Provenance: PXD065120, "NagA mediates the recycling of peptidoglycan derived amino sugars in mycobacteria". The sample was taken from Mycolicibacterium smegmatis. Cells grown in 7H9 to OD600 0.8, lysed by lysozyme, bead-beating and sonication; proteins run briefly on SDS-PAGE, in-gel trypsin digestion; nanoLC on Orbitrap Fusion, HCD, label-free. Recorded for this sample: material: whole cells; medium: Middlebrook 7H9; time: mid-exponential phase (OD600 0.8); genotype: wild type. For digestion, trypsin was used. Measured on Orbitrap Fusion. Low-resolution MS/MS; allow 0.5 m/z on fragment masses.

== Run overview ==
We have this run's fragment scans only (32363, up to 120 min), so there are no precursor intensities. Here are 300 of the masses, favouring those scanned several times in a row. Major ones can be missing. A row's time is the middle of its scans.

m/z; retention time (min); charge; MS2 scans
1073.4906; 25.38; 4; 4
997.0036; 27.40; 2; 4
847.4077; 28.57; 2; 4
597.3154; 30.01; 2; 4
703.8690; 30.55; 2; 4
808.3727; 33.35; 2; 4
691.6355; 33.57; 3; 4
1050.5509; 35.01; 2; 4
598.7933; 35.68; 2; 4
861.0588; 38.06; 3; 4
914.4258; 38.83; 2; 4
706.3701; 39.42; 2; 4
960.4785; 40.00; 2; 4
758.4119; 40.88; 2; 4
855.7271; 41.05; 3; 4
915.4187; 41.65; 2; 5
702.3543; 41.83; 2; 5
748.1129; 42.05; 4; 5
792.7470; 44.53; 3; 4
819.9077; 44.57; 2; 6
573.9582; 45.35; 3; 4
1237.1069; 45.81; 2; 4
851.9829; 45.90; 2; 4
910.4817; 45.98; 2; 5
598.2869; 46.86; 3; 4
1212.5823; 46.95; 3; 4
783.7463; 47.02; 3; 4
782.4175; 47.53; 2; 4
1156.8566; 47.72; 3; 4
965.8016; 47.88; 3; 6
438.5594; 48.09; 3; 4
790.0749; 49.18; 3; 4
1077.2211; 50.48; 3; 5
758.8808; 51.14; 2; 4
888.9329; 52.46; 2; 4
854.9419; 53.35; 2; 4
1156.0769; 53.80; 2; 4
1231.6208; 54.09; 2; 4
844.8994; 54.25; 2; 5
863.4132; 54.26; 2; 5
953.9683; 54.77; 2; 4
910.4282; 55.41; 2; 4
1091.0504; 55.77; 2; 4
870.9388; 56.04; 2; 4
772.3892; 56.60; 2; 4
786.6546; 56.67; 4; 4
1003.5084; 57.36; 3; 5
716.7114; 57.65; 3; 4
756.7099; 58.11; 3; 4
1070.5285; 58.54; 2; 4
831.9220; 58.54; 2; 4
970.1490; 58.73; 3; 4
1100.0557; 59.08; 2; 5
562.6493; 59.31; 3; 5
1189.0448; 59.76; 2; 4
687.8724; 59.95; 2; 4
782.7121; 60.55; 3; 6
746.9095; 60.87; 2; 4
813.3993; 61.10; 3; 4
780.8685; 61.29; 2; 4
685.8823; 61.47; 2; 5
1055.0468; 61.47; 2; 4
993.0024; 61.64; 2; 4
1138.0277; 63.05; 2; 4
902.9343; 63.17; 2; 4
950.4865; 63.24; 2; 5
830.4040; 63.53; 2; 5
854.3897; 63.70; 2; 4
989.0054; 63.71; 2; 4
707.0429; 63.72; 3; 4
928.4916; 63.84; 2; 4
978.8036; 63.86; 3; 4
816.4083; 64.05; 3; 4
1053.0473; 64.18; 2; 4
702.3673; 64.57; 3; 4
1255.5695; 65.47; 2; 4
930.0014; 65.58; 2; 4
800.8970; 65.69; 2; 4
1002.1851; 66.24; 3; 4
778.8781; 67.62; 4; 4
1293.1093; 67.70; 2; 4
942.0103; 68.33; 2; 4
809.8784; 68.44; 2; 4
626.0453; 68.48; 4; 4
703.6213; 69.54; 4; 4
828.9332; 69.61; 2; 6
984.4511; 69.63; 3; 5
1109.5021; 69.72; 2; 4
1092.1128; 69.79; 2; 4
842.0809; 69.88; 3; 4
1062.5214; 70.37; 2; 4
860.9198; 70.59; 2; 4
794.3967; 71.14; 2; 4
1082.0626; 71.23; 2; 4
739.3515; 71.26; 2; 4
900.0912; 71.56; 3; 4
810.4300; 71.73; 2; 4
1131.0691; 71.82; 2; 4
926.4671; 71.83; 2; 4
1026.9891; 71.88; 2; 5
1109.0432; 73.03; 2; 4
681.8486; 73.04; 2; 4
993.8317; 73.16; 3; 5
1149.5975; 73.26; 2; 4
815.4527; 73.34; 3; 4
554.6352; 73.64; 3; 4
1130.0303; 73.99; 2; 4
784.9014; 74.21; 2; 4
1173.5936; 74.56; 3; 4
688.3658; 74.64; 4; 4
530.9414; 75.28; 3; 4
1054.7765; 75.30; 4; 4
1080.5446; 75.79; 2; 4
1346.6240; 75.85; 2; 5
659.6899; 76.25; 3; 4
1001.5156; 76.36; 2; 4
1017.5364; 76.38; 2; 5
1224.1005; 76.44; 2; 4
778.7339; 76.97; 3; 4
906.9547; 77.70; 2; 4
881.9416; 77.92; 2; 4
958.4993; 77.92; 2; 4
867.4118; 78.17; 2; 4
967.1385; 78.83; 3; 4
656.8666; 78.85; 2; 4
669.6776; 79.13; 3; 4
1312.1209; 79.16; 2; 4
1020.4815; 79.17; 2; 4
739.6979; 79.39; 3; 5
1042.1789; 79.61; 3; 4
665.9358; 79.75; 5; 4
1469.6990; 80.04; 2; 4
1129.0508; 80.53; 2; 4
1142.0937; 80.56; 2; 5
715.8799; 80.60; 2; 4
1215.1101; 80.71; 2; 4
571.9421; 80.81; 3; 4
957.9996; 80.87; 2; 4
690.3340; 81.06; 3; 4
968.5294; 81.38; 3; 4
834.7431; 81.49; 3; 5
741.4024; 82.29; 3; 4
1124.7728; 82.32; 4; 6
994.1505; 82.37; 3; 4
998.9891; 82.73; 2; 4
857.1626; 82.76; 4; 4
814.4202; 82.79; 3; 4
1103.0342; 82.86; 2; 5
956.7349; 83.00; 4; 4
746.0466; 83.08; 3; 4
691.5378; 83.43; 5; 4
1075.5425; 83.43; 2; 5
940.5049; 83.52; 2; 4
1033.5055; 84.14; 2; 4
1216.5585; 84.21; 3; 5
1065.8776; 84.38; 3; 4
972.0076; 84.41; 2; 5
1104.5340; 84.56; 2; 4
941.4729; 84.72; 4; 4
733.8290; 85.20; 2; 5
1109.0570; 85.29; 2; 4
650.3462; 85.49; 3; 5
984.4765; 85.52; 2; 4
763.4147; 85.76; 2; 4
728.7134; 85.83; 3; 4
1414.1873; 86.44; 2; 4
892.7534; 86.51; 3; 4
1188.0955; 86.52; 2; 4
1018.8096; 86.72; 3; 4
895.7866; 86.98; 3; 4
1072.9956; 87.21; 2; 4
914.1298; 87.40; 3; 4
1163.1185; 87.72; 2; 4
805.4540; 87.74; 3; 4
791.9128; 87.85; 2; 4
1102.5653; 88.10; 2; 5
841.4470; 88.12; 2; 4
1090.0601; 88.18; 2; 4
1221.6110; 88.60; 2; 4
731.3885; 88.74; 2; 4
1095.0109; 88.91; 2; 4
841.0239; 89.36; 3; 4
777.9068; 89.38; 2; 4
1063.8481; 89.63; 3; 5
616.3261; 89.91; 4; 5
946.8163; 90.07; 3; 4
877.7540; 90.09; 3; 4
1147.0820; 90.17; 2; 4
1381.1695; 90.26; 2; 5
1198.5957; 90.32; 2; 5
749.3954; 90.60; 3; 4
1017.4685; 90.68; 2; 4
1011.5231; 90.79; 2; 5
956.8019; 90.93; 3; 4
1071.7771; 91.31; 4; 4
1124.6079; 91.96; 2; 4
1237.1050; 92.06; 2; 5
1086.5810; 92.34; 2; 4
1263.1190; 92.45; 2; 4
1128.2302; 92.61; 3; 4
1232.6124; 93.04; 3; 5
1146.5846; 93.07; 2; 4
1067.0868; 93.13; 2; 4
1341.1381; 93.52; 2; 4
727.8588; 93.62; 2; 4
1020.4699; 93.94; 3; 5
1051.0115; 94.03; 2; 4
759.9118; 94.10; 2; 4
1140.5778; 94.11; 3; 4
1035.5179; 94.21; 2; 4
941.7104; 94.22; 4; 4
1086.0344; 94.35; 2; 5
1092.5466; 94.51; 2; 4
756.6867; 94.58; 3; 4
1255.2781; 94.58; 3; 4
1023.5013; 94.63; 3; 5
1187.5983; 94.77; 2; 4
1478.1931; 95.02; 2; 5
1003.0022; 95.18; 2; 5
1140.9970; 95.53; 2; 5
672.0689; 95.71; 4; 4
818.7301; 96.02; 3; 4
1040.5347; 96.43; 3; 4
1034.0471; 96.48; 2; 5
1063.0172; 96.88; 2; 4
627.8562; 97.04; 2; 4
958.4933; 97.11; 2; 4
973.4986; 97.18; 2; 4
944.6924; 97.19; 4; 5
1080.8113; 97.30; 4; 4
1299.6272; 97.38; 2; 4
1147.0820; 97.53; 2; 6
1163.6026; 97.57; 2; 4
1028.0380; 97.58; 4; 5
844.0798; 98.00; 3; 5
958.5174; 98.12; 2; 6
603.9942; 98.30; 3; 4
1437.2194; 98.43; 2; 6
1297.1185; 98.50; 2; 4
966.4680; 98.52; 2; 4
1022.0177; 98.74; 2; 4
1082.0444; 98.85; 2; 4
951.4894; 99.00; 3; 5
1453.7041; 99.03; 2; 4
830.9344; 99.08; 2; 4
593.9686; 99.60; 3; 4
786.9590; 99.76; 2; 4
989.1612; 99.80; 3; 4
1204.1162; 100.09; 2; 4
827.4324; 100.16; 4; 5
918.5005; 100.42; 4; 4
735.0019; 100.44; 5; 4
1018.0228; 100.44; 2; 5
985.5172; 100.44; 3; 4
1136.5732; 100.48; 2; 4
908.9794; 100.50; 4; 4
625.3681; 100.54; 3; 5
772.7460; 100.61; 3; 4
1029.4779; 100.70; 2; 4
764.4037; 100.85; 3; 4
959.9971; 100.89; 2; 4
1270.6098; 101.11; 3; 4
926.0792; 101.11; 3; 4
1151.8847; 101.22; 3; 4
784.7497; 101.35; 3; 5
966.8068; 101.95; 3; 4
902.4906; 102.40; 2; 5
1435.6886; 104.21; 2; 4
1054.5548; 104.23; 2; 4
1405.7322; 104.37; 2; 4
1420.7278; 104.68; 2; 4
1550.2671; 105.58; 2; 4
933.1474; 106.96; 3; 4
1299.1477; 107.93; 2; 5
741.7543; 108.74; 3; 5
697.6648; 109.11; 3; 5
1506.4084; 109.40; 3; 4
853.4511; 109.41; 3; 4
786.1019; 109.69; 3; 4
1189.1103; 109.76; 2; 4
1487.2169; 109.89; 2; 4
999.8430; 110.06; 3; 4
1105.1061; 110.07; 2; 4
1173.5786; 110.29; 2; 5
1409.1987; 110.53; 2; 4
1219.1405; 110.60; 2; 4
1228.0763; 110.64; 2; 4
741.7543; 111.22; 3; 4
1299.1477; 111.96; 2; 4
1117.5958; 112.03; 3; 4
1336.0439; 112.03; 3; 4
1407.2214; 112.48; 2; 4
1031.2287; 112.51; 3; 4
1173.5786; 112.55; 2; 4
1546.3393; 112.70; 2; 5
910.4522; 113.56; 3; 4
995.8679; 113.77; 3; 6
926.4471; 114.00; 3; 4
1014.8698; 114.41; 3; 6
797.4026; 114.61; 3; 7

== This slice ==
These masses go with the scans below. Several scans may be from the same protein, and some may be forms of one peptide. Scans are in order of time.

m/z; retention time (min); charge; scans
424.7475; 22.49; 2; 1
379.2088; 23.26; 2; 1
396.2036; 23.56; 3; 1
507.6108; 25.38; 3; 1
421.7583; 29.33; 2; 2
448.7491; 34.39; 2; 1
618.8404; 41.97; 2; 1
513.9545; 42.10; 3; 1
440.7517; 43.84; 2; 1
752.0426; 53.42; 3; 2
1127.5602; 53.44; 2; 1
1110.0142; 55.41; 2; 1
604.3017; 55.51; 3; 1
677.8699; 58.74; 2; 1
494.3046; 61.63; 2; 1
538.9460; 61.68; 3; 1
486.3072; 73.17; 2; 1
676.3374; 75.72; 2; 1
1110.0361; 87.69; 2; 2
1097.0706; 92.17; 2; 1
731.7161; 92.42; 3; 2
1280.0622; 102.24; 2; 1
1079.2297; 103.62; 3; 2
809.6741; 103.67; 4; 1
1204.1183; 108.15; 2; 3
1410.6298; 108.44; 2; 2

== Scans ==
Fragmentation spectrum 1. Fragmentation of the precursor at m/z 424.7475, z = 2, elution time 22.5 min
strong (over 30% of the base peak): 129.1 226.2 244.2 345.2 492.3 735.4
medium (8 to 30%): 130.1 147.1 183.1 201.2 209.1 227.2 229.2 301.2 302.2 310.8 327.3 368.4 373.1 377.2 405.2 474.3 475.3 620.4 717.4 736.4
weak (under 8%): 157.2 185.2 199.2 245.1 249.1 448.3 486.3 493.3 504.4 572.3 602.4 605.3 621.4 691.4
Assigned peaks: 147.1 is y1, 244.2 is y2, 345.2 is y3, 492.3 is y4, 620.4 is y5, 310.8 is y5++, 735.4 is y6, 368.4 is y6++, 229.2 is b2, 504.4 is b4, 605.3 is b5, 129.1 is y1-H2O, 226.2 is y2-H2O, 327.3 is y3-H2O, 474.3 is y4-H2O, 602.4 is y5-H2O, 717.4 is y6-H2O, 486.3 is b4-H2O, 201.2 is a2, 493.3 is y4 isotope, 621.4 is y5 isotope, 736.4 is y6 isotope
Putative peptide: LDKFTPK
Probability correct: 99%
Source protein: PgPepO oligopeptidase Metallo peptidase MEROPS family M13 (MSMEI_0227, I7FCS2)

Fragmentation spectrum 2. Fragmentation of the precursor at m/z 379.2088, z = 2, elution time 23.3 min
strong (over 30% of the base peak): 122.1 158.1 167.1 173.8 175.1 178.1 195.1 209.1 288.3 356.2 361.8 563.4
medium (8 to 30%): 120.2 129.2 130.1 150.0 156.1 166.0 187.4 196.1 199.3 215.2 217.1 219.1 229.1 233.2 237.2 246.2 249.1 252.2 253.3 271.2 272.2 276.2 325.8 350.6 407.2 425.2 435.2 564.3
Assigned peaks: 175.1 is y1, 288.3 is y2, 435.2 is y3, 563.4 is y5, 195.1 is b2, 252.2 is b3, 271.2 is y2-NH3, 167.1 is a2, 120.2 is imm. F, 564.3 is y5 isotope
Putative peptide: GHGAFLR
Probability correct: 99%
Source protein: 2,3-dihydroxybiphenyl 1,2-dioxygenase (MSMEI_1961, I7FZ89)

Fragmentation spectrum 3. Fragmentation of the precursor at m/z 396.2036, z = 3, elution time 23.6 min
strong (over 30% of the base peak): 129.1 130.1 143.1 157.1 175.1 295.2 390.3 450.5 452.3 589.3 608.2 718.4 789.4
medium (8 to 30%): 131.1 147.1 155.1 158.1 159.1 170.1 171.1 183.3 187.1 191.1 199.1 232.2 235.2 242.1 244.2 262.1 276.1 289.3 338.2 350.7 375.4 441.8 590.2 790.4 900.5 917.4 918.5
Assigned peaks: 175.1 is y1, 289.3 is y2, 452.3 is y3, 589.3 is y4, 295.2 is y4++, 718.4 is y5, 789.4 is y6, 917.4 is y7, 157.1 is b2, 235.2 is b5++, 350.7 is y5-H2O++, 900.5 is y7-NH3, 129.1 is a2, 390.3 is prec-H2O+++, 590.2 is y4 isotope, 790.4 is y6 isotope, 918.5 is y7 isotope
Putative peptide: VGLQAEHYNR
Probability correct: 99%
Source protein: Oligopeptide transport ATP-binding protein AppF (MSMEG_0639, A0QQ61)

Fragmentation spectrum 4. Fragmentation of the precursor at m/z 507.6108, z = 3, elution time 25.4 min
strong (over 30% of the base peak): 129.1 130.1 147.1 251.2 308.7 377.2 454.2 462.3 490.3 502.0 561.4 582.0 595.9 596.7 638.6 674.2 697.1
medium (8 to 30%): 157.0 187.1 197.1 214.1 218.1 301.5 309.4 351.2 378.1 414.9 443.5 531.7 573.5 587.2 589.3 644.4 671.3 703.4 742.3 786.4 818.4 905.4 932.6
Assigned peaks: 147.1 is y1, 218.1 is y2, 308.7 is y5++, 818.4 is y7, 932.6 is y8, 214.1 is b2, 377.2 is b3, 490.3 is b4, 589.3 is b5, 703.4 is b6, 905.4 is b8, 531.7 is b9++, 595.9 is b10++, 197.1 is b2-NH3, 129.1 is a1 or y1-H2O, 587.2 is b10-NH3++ or b10-H2O++
Putative peptide: RGYIVNSDRELAK
Probability correct: 99%
Source protein: PgPepO oligopeptidase Metallo peptidase MEROPS family M13 (MSMEI_0227, I7FCS2)

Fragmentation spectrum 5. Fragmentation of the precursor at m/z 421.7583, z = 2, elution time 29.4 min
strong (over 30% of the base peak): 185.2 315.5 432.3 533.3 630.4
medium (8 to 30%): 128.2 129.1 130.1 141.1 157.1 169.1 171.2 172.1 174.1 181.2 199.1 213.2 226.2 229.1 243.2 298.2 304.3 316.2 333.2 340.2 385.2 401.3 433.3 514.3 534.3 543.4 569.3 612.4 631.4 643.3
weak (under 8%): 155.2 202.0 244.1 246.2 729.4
Assigned peaks: 246.2 is y2, 333.2 is y3, 432.3 is y4, 533.3 is y5, 630.4 is y6, 315.5 is y6++, 213.2 is b2, 157.1 is y1-H2O, 229.1 is y2-NH3, 185.2 is a2, 569.3 is a6, 433.3 is y4 isotope, 534.3 is y5 isotope, 631.4 is y6 isotope
Putative peptide: VIPTVSAR
Probability correct: 99%
Source protein: Long-chain-fatty-acid--CoA ligase FadD13 (MSMEI_0128, I7G2I8)

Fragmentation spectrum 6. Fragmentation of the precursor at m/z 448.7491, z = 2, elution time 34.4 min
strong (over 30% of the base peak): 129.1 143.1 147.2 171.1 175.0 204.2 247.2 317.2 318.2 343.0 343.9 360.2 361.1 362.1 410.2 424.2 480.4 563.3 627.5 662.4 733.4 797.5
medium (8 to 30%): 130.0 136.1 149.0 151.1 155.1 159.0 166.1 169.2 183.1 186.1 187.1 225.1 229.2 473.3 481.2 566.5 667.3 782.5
Assigned peaks: 147.2 is y1, 204.2 is y2, 317.2 is y3, 480.4 is y4, 627.5 is y5, 797.5 is y7, 171.1 is b2, 129.1 is y1-H2O, 186.1 is y2-H2O, 143.1 is a2, 136.1 is imm. Y
Putative peptide: VAVM[Oxidation]YLGK
Probability correct: 99%
Source protein: Oligopeptide transport ATP-binding protein AppF (MSMEG_0639, A0QQ61)

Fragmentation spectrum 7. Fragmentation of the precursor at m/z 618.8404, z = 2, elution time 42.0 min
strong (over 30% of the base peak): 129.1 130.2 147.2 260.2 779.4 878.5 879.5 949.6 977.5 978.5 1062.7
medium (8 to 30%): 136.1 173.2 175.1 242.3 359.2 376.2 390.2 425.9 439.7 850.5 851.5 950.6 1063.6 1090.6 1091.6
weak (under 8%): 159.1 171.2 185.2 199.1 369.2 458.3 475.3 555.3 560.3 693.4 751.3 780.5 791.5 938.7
Assigned peaks: 147.2 is y1, 260.2 is y2, 359.2 is y3, 458.3 is b3, 878.5 is b7, 439.7 is b7++, 977.5 is b8, 1090.6 is b9, 129.1 is y1-H2O, 130.2 is y1-NH3, 242.3 is y2-H2O, 751.3 is a6, 850.5 is a7, 390.2 is y7++ or b6++, 779.4 is b6 or y7, 136.1 is imm. Y, 879.5 is b7 isotope, 978.5 is b8 isotope, 1091.6 is b9 isotope
Putative peptide: WRDYSAVVIK
Probability correct: 99%
Source protein: PgPepO oligopeptidase Metallo peptidase MEROPS family M13 (MSMEI_0227, I7FCS2)

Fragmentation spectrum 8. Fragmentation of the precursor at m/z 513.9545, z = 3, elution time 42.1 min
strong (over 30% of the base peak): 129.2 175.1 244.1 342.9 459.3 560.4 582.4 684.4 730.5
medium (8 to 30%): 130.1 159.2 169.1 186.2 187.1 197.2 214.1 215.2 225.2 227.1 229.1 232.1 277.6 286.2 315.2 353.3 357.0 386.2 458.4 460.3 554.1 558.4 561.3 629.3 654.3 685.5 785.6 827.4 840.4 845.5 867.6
Assigned peaks: 175.1 is y1, 459.3 is y4, 560.4 is y5, 730.5 is y7, 845.5 is y8, 186.2 is b2, 315.2 is b3, 386.2 is b4, 582.4 is b6, 867.6 is b9, 286.2 is y2-NH3, 169.1 is b2-NH3, 460.3 is y4 isotope, 561.3 is y5 isotope
Putative peptide: GKEAPVIDGLTGVQR
Probability correct: 99%
Source protein: PgPepO oligopeptidase Metallo peptidase MEROPS family M13 (MSMEI_0227, I7FCS2)

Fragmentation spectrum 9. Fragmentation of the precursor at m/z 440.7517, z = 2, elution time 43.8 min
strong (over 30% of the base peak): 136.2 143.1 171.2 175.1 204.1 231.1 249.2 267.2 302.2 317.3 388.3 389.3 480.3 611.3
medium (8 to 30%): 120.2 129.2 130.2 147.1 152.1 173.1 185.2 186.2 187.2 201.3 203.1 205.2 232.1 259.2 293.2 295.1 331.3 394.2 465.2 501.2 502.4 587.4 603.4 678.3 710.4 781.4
Compared with scan 6, the neutral mass is about 15.99 Da lighter. Shared peaks include scan 6's b2, y1, y2, y3 and y4. Moved by the same mass: that scan's y5 to 611.3, y7 to 781.4.
Assigned peaks: 147.1 is y1, 204.1 is y2, 317.3 is y3, 480.3 is y4, 611.3 is y5, 710.4 is y6, 781.4 is y7, 171.2 is b2, 129.2 is y1-H2O, 187.2 is y2-NH3, 143.1 is a2, 136.2 is imm. Y
Putative peptide: VAVMYLGK
Probability correct: 99%
Source protein: Oligopeptide transport ATP-binding protein AppF (MSMEG_0639, A0QQ61)

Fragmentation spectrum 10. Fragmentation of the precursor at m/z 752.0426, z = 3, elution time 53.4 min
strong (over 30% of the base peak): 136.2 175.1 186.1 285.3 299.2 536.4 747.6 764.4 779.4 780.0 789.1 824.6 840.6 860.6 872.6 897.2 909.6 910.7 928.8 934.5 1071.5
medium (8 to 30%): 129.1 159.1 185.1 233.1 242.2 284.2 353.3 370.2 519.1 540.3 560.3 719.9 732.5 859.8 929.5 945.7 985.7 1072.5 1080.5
Assigned peaks: 175.1 is y1, 764.4 is y8, 934.5 is y10, 1071.5 is y11, 536.4 is y11++, 779.4 is y15++, 872.6 is y17++, 928.8 is y18++, 985.7 is y19++, 285.3 is b3, 897.2 is b18++, 129.1 is a2, 370.2 is a4, 540.3 is a6, 1072.5 is y11 isotope
Putative peptide: VGQIIGEPM[Oxidation]ELHGLSSGAETGR
Probability correct: 90%
Source protein: Oligopeptide transport ATP-binding protein AppF (MSMEG_0639, A0QQ61)

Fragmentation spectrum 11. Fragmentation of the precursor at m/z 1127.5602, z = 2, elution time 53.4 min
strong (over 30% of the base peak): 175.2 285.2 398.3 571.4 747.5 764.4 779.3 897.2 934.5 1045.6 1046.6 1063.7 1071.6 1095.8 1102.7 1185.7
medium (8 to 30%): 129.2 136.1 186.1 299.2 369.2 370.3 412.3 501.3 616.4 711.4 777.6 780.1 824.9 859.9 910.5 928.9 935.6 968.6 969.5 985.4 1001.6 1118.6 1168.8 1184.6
The same neutral mass as scan 10, in a different charge state and at about the same time. The peaks in common include scan 10's b18++, y1, y8, y10, y11, y15++, y18++ and y19++.
Assigned peaks: 175.2 is y1, 764.4 is y8, 934.5 is y10, 1071.6 is y11, 1184.6 is y12, 779.3 is y15++, 928.9 is y18++, 985.4 is y19++, 285.2 is b3, 398.3 is b4, 897.2 is b18++, 129.2 is a2, 370.3 is a4, 1118.6 is prec-H2O++, 935.6 is y10 isotope
Putative peptide: VGQIIGEPM[Oxidation]ELHGLSSGAETGR
Probability correct: 90%
Source protein: Oligopeptide transport ATP-binding protein AppF (MSMEG_0639, A0QQ61)

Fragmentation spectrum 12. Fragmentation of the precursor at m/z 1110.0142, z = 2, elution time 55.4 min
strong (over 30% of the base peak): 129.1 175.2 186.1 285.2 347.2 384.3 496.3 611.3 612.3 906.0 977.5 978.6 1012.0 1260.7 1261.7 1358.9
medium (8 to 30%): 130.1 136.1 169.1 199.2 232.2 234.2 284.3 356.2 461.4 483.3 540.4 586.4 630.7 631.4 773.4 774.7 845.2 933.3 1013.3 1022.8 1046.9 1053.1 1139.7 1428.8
Assigned peaks: 175.2 is y1, 232.2 is y2, 496.3 is y4, 611.3 is y5, 977.5 is y9, 1260.7 is y12, 1428.8 is y14, 773.4 is b10-H2O, 136.1 is imm. Y, 978.6 is y9 isotope, 1261.7 is y12 isotope
Putative peptide: STGDGSAGASPAPADGPLVDTYGR
Probability correct: 90%
Source protein: GTP 3',8-cyclase (moaA, A0R443)

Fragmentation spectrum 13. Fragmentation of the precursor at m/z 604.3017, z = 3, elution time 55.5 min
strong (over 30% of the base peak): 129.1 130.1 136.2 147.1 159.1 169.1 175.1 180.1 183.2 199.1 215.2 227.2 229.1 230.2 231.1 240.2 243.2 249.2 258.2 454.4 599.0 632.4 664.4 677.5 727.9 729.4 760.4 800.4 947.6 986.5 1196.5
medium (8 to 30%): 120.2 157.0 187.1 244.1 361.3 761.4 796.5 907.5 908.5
Assigned peaks: 175.1 is y1, 800.4 is y6, 986.5 is y8, 1196.5 is y10, 599.0 is y10++, 664.4 is y11++, 227.2 is b2, 157.0 is y1-H2O, 361.3 is y9-H2O+++, 199.1 is a2, 159.1 is imm. W
Putative peptide: IIEQMPLDASHSWQR
Probability correct: 99%
Source protein: GTP 3',8-cyclase (moaA, A0R443)

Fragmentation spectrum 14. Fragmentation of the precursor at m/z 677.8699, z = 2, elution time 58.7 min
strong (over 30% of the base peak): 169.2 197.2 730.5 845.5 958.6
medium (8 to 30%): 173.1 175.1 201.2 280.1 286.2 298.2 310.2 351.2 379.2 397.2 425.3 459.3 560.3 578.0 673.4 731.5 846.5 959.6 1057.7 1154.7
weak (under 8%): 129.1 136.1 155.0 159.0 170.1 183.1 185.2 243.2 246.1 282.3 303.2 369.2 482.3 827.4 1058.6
Against scan 8, this peptide measures about 185.12 Da lighter. Recurring here: that scan's y1, y4, y5, y7 and y8. Moved by the same mass: scan 8's b4 to 201.2 (b2 here), b6 to 397.2 (b4 here).
Assigned peaks: 175.1 is y1, 303.2 is y2, 459.3 is y4, 560.3 is y5, 673.4 is y6, 730.5 is y7, 845.5 is y8, 958.6 is y9, 1057.7 is y10, 1154.7 is y11, 578.0 is y11++, 201.2 is b2, 298.2 is b3, 397.2 is b4, 286.2 is y2-NH3, 827.4 is y8-H2O, 183.1 is b2-H2O, 280.1 is b3-H2O, 379.2 is b4-H2O, 173.1 is a2, 369.2 is a4, 482.3 is a5, 731.5 is y7 isotope, 846.5 is y8 isotope, 959.6 is y9 isotope, 1058.6 is y10 isotope
Putative peptide: EAPVIDGLTGVQR
Probability correct: 99%
Source protein: PgPepO oligopeptidase Metallo peptidase MEROPS family M13 (MSMEI_0227, I7FCS2)

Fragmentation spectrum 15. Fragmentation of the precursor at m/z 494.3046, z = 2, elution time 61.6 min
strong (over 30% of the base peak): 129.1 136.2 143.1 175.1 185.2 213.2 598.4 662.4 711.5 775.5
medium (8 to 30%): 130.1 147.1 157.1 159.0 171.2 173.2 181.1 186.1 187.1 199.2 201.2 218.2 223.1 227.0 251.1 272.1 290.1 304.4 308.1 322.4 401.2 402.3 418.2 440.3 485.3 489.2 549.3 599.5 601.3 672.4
Assigned peaks: 175.1 is y1, 402.3 is y3, 549.3 is y4, 662.4 is y5, 775.5 is y6, 213.2 is b2, 157.1 is y1-H2O, 272.1 is y2-NH3, 185.2 is a2, 485.3 is prec-H2O++
Putative peptide: VLILM[Oxidation]LNR
Probability correct: 99%
Source protein: Long-chain-fatty-acid--CoA ligase FadD13 (MSMEI_0128, I7G2I8)

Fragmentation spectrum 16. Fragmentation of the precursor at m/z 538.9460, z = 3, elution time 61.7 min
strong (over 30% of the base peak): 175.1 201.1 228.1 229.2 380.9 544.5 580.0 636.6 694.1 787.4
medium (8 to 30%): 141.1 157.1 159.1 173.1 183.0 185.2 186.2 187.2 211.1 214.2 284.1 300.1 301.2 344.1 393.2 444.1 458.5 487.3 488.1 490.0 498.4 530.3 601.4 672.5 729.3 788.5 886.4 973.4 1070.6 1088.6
Assigned peaks: 175.1 is y1, 393.2 is y3, 530.3 is y4, 787.4 is y7, 886.4 is y8, 444.1 is y8++, 973.4 is y9, 487.3 is y9++, 1088.6 is y10, 544.5 is y10++, 694.1 is y13++, 228.1 is b2, 729.3 is b7, 157.1 is y1-H2O, 211.1 is b2-NH3, 601.4 is y5 or y11++, 788.5 is y7 isotope
Putative peptide: INVSLDSVDAAHFAR
Probability correct: 99%
Source protein: GTP 3',8-cyclase (moaA, A0R443)

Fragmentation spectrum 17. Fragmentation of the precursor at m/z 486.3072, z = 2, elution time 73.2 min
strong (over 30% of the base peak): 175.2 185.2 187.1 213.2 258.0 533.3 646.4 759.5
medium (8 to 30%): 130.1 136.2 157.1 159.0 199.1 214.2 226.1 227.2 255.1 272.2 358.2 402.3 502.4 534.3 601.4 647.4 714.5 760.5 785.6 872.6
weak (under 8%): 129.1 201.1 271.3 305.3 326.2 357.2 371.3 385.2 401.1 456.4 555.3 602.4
Against scan 15, this peptide measures about 15.99 Da lighter. Recurring here: scan 15's b2, y1 and y3. Shifted by that mass: scan 15's y4 to 533.3, y5 to 646.4, y6 to 759.5.
Assigned peaks: 175.2 is y1, 402.3 is y3, 533.3 is y4, 646.4 is y5, 759.5 is y6, 872.6 is y7, 213.2 is b2, 326.2 is b3, 157.1 is y1-H2O, 271.3 is y2-H2O, 272.2 is y2-NH3, 385.2 is y3-NH3, 185.2 is a2, 534.3 is y4 isotope, 647.4 is y5 isotope, 760.5 is y6 isotope
Putative peptide: VLILMLNR
Probability correct: 99%
Source protein: Long-chain-fatty-acid--CoA ligase FadD13 (MSMEI_0128, I7G2I8)

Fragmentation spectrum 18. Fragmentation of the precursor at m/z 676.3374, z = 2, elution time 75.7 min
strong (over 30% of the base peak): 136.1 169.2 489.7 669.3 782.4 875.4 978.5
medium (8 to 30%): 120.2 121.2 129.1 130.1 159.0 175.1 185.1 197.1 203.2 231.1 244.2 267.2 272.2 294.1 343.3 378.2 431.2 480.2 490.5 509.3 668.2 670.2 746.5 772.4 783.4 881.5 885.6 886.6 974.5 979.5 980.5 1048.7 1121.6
Assigned peaks: 175.1 is y1, 431.2 is y4, 746.5 is y7, 875.4 is y8, 974.5 is y9, 1121.6 is y10, 231.1 is b2, 378.2 is b3, 272.2 is y2-NH3, 203.2 is a2, 120.2 is imm. F
Putative peptide: TEFVEAMLAANR
Probability correct: 99%
Source protein: Long-chain-fatty-acid--CoA ligase FadD13 (MSMEI_0128, I7G2I8)

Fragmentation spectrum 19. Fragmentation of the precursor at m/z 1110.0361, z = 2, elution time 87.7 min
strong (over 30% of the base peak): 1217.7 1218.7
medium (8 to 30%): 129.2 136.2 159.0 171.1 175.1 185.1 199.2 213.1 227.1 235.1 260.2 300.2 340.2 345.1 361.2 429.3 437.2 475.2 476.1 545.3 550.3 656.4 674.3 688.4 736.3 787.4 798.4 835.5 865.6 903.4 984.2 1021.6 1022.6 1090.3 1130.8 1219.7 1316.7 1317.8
Assigned peaks: 175.1 is y1, 437.2 is y3, 550.3 is y4, 736.3 is y6, 835.5 is y7, 1021.6 is y9, 1217.7 is y11, 1316.7 is y12, 199.2 is b2, 429.3 is b4, 674.3 is b6, 903.4 is b8, 656.4 is b6-H2O, 171.1 is a2, 136.2 is imm. Y, 1218.7 is y11 isotope, 1317.8 is y12 isotope
Putative peptide: VVDDNMNDVPVGEVGEIVYR
Probability correct: 99%
Source protein: Long-chain-fatty-acid--CoA ligase FadD13 (MSMEI_0128, I7G2I8)

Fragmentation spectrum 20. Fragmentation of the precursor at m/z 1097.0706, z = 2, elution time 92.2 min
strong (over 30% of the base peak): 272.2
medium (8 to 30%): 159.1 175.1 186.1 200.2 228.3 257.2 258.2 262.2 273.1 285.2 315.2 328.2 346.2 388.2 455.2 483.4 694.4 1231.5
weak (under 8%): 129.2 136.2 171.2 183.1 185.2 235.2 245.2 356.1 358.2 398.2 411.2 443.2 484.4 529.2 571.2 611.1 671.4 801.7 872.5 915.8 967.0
Assigned peaks: 175.1 is y1, 272.2 is y2, 694.4 is y6, 346.2 is b3, 483.4 is b4, 328.2 is b3-H2O, 171.2 is a2, 455.2 is a4, 136.2 is imm. Y
Putative peptide: TPFHPYSDALLSAVPIPDPR
Probability correct: 90%
Source protein: Oligopeptide transport ATP-binding protein AppF (MSMEG_0639, A0QQ61)

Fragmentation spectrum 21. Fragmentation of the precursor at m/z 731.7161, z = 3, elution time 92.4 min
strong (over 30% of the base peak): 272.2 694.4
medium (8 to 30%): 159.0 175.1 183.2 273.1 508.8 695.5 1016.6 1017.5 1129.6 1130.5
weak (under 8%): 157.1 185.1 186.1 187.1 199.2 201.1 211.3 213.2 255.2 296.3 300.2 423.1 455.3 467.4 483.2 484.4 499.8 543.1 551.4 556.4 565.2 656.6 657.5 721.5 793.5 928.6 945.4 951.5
Same neutral mass as scan 20, at another charge and at about the same time. The peaks in common include that scan's b4, y1, y2 and y6.
Assigned peaks: 175.1 is y1, 272.2 is y2, 484.4 is y4, 694.4 is y6, 793.5 is y7, 951.5 is y9, 199.2 is b2, 483.2 is b4, 945.4 is b8, 1016.6 is b9, 508.8 is b9++, 1129.6 is b10, 157.1 is y1-H2O, 255.2 is y2-NH3, 556.4 is b10-H2O++, 455.3 is a4, 695.5 is y6 isotope, 1017.5 is b9 isotope, 1130.5 is b10 isotope
Putative peptide: TPFHPYSDALLSAVPIPDPR
Probability correct: 99%
Source protein: Oligopeptide transport ATP-binding protein AppF (MSMEG_0639, A0QQ61)

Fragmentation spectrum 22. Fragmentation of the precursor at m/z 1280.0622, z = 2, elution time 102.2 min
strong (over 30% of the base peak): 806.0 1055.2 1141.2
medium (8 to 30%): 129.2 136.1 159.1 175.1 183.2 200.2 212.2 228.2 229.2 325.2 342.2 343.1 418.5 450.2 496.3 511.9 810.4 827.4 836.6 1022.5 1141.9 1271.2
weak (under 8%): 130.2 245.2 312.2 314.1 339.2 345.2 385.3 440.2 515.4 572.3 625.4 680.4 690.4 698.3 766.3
Assigned peaks: 175.1 is y1, 450.2 is y4, 680.4 is y6, 836.6 is y7, 1022.5 is y9, 806.0 is y13++, 1055.2 is y18++, 1141.2 is y20++, 228.2 is y2-H2O, 1271.2 is prec-H2O++, 159.1 is imm. W
Putative peptide: YDGDGNLVDWWTDADRTEFGAR
Probability correct: 90%
Source protein: PgPepO oligopeptidase Metallo peptidase MEROPS family M13 (MSMEI_0227, I7FCS2)

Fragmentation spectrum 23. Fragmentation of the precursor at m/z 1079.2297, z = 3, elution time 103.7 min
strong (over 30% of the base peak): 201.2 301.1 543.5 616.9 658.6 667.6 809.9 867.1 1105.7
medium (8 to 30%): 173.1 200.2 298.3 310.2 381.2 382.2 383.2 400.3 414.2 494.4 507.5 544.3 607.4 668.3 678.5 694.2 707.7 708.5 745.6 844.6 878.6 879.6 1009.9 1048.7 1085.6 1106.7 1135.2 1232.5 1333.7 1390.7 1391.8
Assigned peaks: 310.2 is y2, 381.2 is y3, 494.4 is y4, 607.4 is y5, 678.5 is y6, 878.6 is y8, 1048.7 is y10, 1105.7 is y11, 1390.7 is y14, 383.2 is b4, 543.5 is b11++, 1232.5 is b12, 616.9 is b12++, 1333.7 is b13, 745.6 is b15++, 867.1 is b17++, 1009.9 is b20++, 667.6 is b13++ or y13++, 809.9 is b16++ or y16++, 1085.6 is b11 or b22-H2O++, 1106.7 is y11 isotope
Putative peptide: GLDPSHHVNGAFTVGENIGDLGGLSIALLAYK
Probability correct: 99%
Source protein: PgPepO oligopeptidase Metallo peptidase MEROPS family M13 (MSMEI_0227, I7FCS2)

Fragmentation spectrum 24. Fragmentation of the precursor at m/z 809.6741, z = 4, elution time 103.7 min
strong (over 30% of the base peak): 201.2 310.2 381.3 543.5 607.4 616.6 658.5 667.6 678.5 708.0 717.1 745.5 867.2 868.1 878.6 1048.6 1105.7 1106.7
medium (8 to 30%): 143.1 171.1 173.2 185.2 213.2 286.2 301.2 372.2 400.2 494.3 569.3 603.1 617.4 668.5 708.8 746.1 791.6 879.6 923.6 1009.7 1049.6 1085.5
Same neutral mass as scan 23, at another charge and at about the same time. Recurring here: that scan's b20++, y2, y3, y4, y6, y8, y10 and y11.
Assigned peaks: 310.2 is y2, 381.3 is y3, 494.3 is y4, 678.5 is y6, 791.6 is y7, 878.6 is y8, 1048.6 is y10, 1105.7 is y11, 171.1 is b2, 286.2 is b3, 1085.5 is b11, 543.5 is b11++, 717.1 is b14++, 745.5 is b15++, 867.2 is b17++, 923.6 is b18++, 1009.7 is b20++, 607.4 is b6 or y5, 667.6 is b13++ or y13++, 879.6 is y8 isotope, 1049.6 is y10 isotope, 1106.7 is y11 isotope
Putative peptide: GLDPSHHVNGAFTVGENIGDLGGLSIALLAYK
Probability correct: 99%
Source protein: PgPepO oligopeptidase Metallo peptidase MEROPS family M13 (MSMEI_0227, I7FCS2)

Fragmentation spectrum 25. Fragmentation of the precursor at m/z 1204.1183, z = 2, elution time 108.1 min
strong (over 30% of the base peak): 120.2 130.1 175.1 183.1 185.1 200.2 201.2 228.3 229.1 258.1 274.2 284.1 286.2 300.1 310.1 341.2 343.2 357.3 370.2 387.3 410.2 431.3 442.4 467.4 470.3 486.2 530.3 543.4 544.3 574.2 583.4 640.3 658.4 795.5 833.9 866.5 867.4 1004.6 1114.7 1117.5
Assigned peaks: 175.1 is y1, 274.2 is y2, 543.4 is y5, 658.4 is y6, 795.5 is y7, 866.5 is y8, 229.1 is b2, 357.3 is b3, 486.2 is b4, 201.2 is a2, 120.2 is imm. F
Putative peptide: DLQEEFGLSYLFVAHDLGVVR
Probability correct: 90%
Source protein: Oligopeptide transport ATP-binding protein AppF (MSMEG_0639, A0QQ61)

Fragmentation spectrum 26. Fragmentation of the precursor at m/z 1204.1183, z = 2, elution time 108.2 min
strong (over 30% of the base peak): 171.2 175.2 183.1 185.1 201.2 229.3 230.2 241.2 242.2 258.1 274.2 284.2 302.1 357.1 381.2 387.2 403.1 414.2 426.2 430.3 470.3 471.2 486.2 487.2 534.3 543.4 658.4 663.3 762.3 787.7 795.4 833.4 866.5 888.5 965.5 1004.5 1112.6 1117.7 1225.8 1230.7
Same precursor as scan 25 and at about the same time. The peaks in common include scan 25's b3, b4, y1, y2, y5, y6, y7 and y8.
Assigned peaks: 175.2 is y1, 274.2 is y2, 430.3 is y4, 543.4 is y5, 658.4 is y6, 795.4 is y7, 866.5 is y8, 965.5 is y9, 1112.6 is y10, 1225.8 is y11, 229.3 is b2, 357.1 is b3, 486.2 is b4, 762.3 is b6, 201.2 is a2
Putative peptide: DLQEEFGLSYLFVAHDLGVVR
Probability correct: 99%
Source protein: Oligopeptide transport ATP-binding protein AppF (MSMEG_0639, A0QQ61)

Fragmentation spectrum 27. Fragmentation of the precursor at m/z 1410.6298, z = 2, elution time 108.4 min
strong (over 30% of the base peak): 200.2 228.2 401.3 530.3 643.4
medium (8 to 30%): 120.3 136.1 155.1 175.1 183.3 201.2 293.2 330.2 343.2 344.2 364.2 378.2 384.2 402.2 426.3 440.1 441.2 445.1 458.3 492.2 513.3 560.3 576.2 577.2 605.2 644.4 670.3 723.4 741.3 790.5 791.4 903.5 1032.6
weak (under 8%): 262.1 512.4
Assigned peaks: 175.1 is y1, 401.3 is y3, 530.3 is y4, 643.4 is y5, 790.5 is y6, 903.5 is y7, 1032.6 is y8, 228.2 is b2, 343.2 is b3, 458.3 is b4, 605.2 is b5, 384.2 is y3-NH3, 512.4 is y4-H2O, 513.3 is y4-NH3, 440.1 is b4-H2O, 441.2 is b4-NH3, 200.2 is a2, 577.2 is a5, 136.1 is imm. Y, 402.2 is y3 isotope, 644.4 is y5 isotope
Putative peptide: NIDDFYEAFDVTENDELFLEPER
Probability correct: 99%
Source protein: PgPepO oligopeptidase Metallo peptidase MEROPS family M13 (MSMEI_0227, I7FCS2)

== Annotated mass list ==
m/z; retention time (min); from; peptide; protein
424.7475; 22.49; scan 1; LDKFTPK; PgPepO oligopeptidase Metallo peptidase MEROPS family M13 (I7FCS2)
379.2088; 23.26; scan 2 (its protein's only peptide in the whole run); GHGAFLR; 2,3-dihydroxybiphenyl 1,2-dioxygenase (I7FZ89) (rests on one peptide)
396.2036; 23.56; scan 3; VGLQAEHYNR; Oligopeptide transport ATP-binding protein AppF (A0QQ61)
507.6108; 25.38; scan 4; RGYIVNSDRELAK; PgPepO oligopeptidase Metallo peptidase MEROPS family M13 (I7FCS2)
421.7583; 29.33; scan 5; VIPTVSAR; Long-chain-fatty-acid--CoA ligase FadD13 (I7G2I8)
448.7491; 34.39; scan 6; VAVM[Oxidation]YLGK; Oligopeptide transport ATP-binding protein AppF (A0QQ61)
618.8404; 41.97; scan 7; WRDYSAVVIK; PgPepO oligopeptidase Metallo peptidase MEROPS family M13 (I7FCS2)
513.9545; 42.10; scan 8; GKEAPVIDGLTGVQR; PgPepO oligopeptidase Metallo peptidase MEROPS family M13 (I7FCS2)
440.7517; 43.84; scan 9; VAVMYLGK; Oligopeptide transport ATP-binding protein AppF (A0QQ61)
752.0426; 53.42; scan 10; VGQIIGEPM[Oxidation]ELHGLSSGAETGR; Oligopeptide transport ATP-binding protein AppF (A0QQ61)
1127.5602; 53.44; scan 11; VGQIIGEPM[Oxidation]ELHGLSSGAETGR; Oligopeptide transport ATP-binding protein AppF (A0QQ61)
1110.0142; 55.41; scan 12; STGDGSAGASPAPADGPLVDTYGR; moaA
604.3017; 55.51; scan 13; IIEQMPLDASHSWQR; moaA
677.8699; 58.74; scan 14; EAPVIDGLTGVQR; PgPepO oligopeptidase Metallo peptidase MEROPS family M13 (I7FCS2)
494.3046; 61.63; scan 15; VLILM[Oxidation]LNR; Long-chain-fatty-acid--CoA ligase FadD13 (I7G2I8)
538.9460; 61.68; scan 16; INVSLDSVDAAHFAR; moaA
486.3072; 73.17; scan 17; VLILMLNR; Long-chain-fatty-acid--CoA ligase FadD13 (I7G2I8)
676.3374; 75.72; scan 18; TEFVEAMLAANR; Long-chain-fatty-acid--CoA ligase FadD13 (I7G2I8)
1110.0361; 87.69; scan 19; VVDDNMNDVPVGEVGEIVYR; Long-chain-fatty-acid--CoA ligase FadD13 (I7G2I8)
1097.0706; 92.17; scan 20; TPFHPYSDALLSAVPIPDPR; Oligopeptide transport ATP-binding protein AppF (A0QQ61)
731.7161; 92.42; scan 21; TPFHPYSDALLSAVPIPDPR; Oligopeptide transport ATP-binding protein AppF (A0QQ61)
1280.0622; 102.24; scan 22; YDGDGNLVDWWTDADRTEFGAR; PgPepO oligopeptidase Metallo peptidase MEROPS family M13 (I7FCS2)
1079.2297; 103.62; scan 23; GLDPSHHVNGAFTVGENIGDLGGLSIALLAYK; PgPepO oligopeptidase Metallo peptidase MEROPS family M13 (I7FCS2)
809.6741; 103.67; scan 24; GLDPSHHVNGAFTVGENIGDLGGLSIALLAYK; PgPepO oligopeptidase Metallo peptidase MEROPS family M13 (I7FCS2)
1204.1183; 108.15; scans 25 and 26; DLQEEFGLSYLFVAHDLGVVR; Oligopeptide transport ATP-binding protein AppF (A0QQ61)
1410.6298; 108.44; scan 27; NIDDFYEAFDVTENDELFLEPER; PgPepO oligopeptidase Metallo peptidase MEROPS family M13 (I7FCS2)

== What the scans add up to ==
- Scans 1, 4, 7, 8, 14, 22, 23, 24 and 27: 8 peptides of PgPepO oligopeptidase Metallo peptidase MEROPS family M13 (MSMEI_0227, I7FCS2). These scans cover residues 396-402, 409-418, 428-440, 512-533, 548-579, 584-598 and 638-660 of its 666 residues.
- Scans 3, 6, 9, 10, 11, 20, 21, 25 and 26: 5 peptides of Oligopeptide transport ATP-binding protein AppF (MSMEG_0639, A0QQ61). These scans cover residues 112-133, 142-151, 200-220, 226-233 and 246-265 of its 336 residues.
- Scans 5, 15, 17, 18 and 19: 4 peptides of Long-chain-fatty-acid--CoA ligase FadD13 (MSMEI_0128, I7G2I8). These scans cover residues 79-98 and 360-387 of its 553 residues.
- Scans 12, 13 and 16: 3 peptides of GTP 3',8-cyclase (moaA, A0R443). These scans cover residues 14-37, 146-160 and 216-230 of its 361 residues.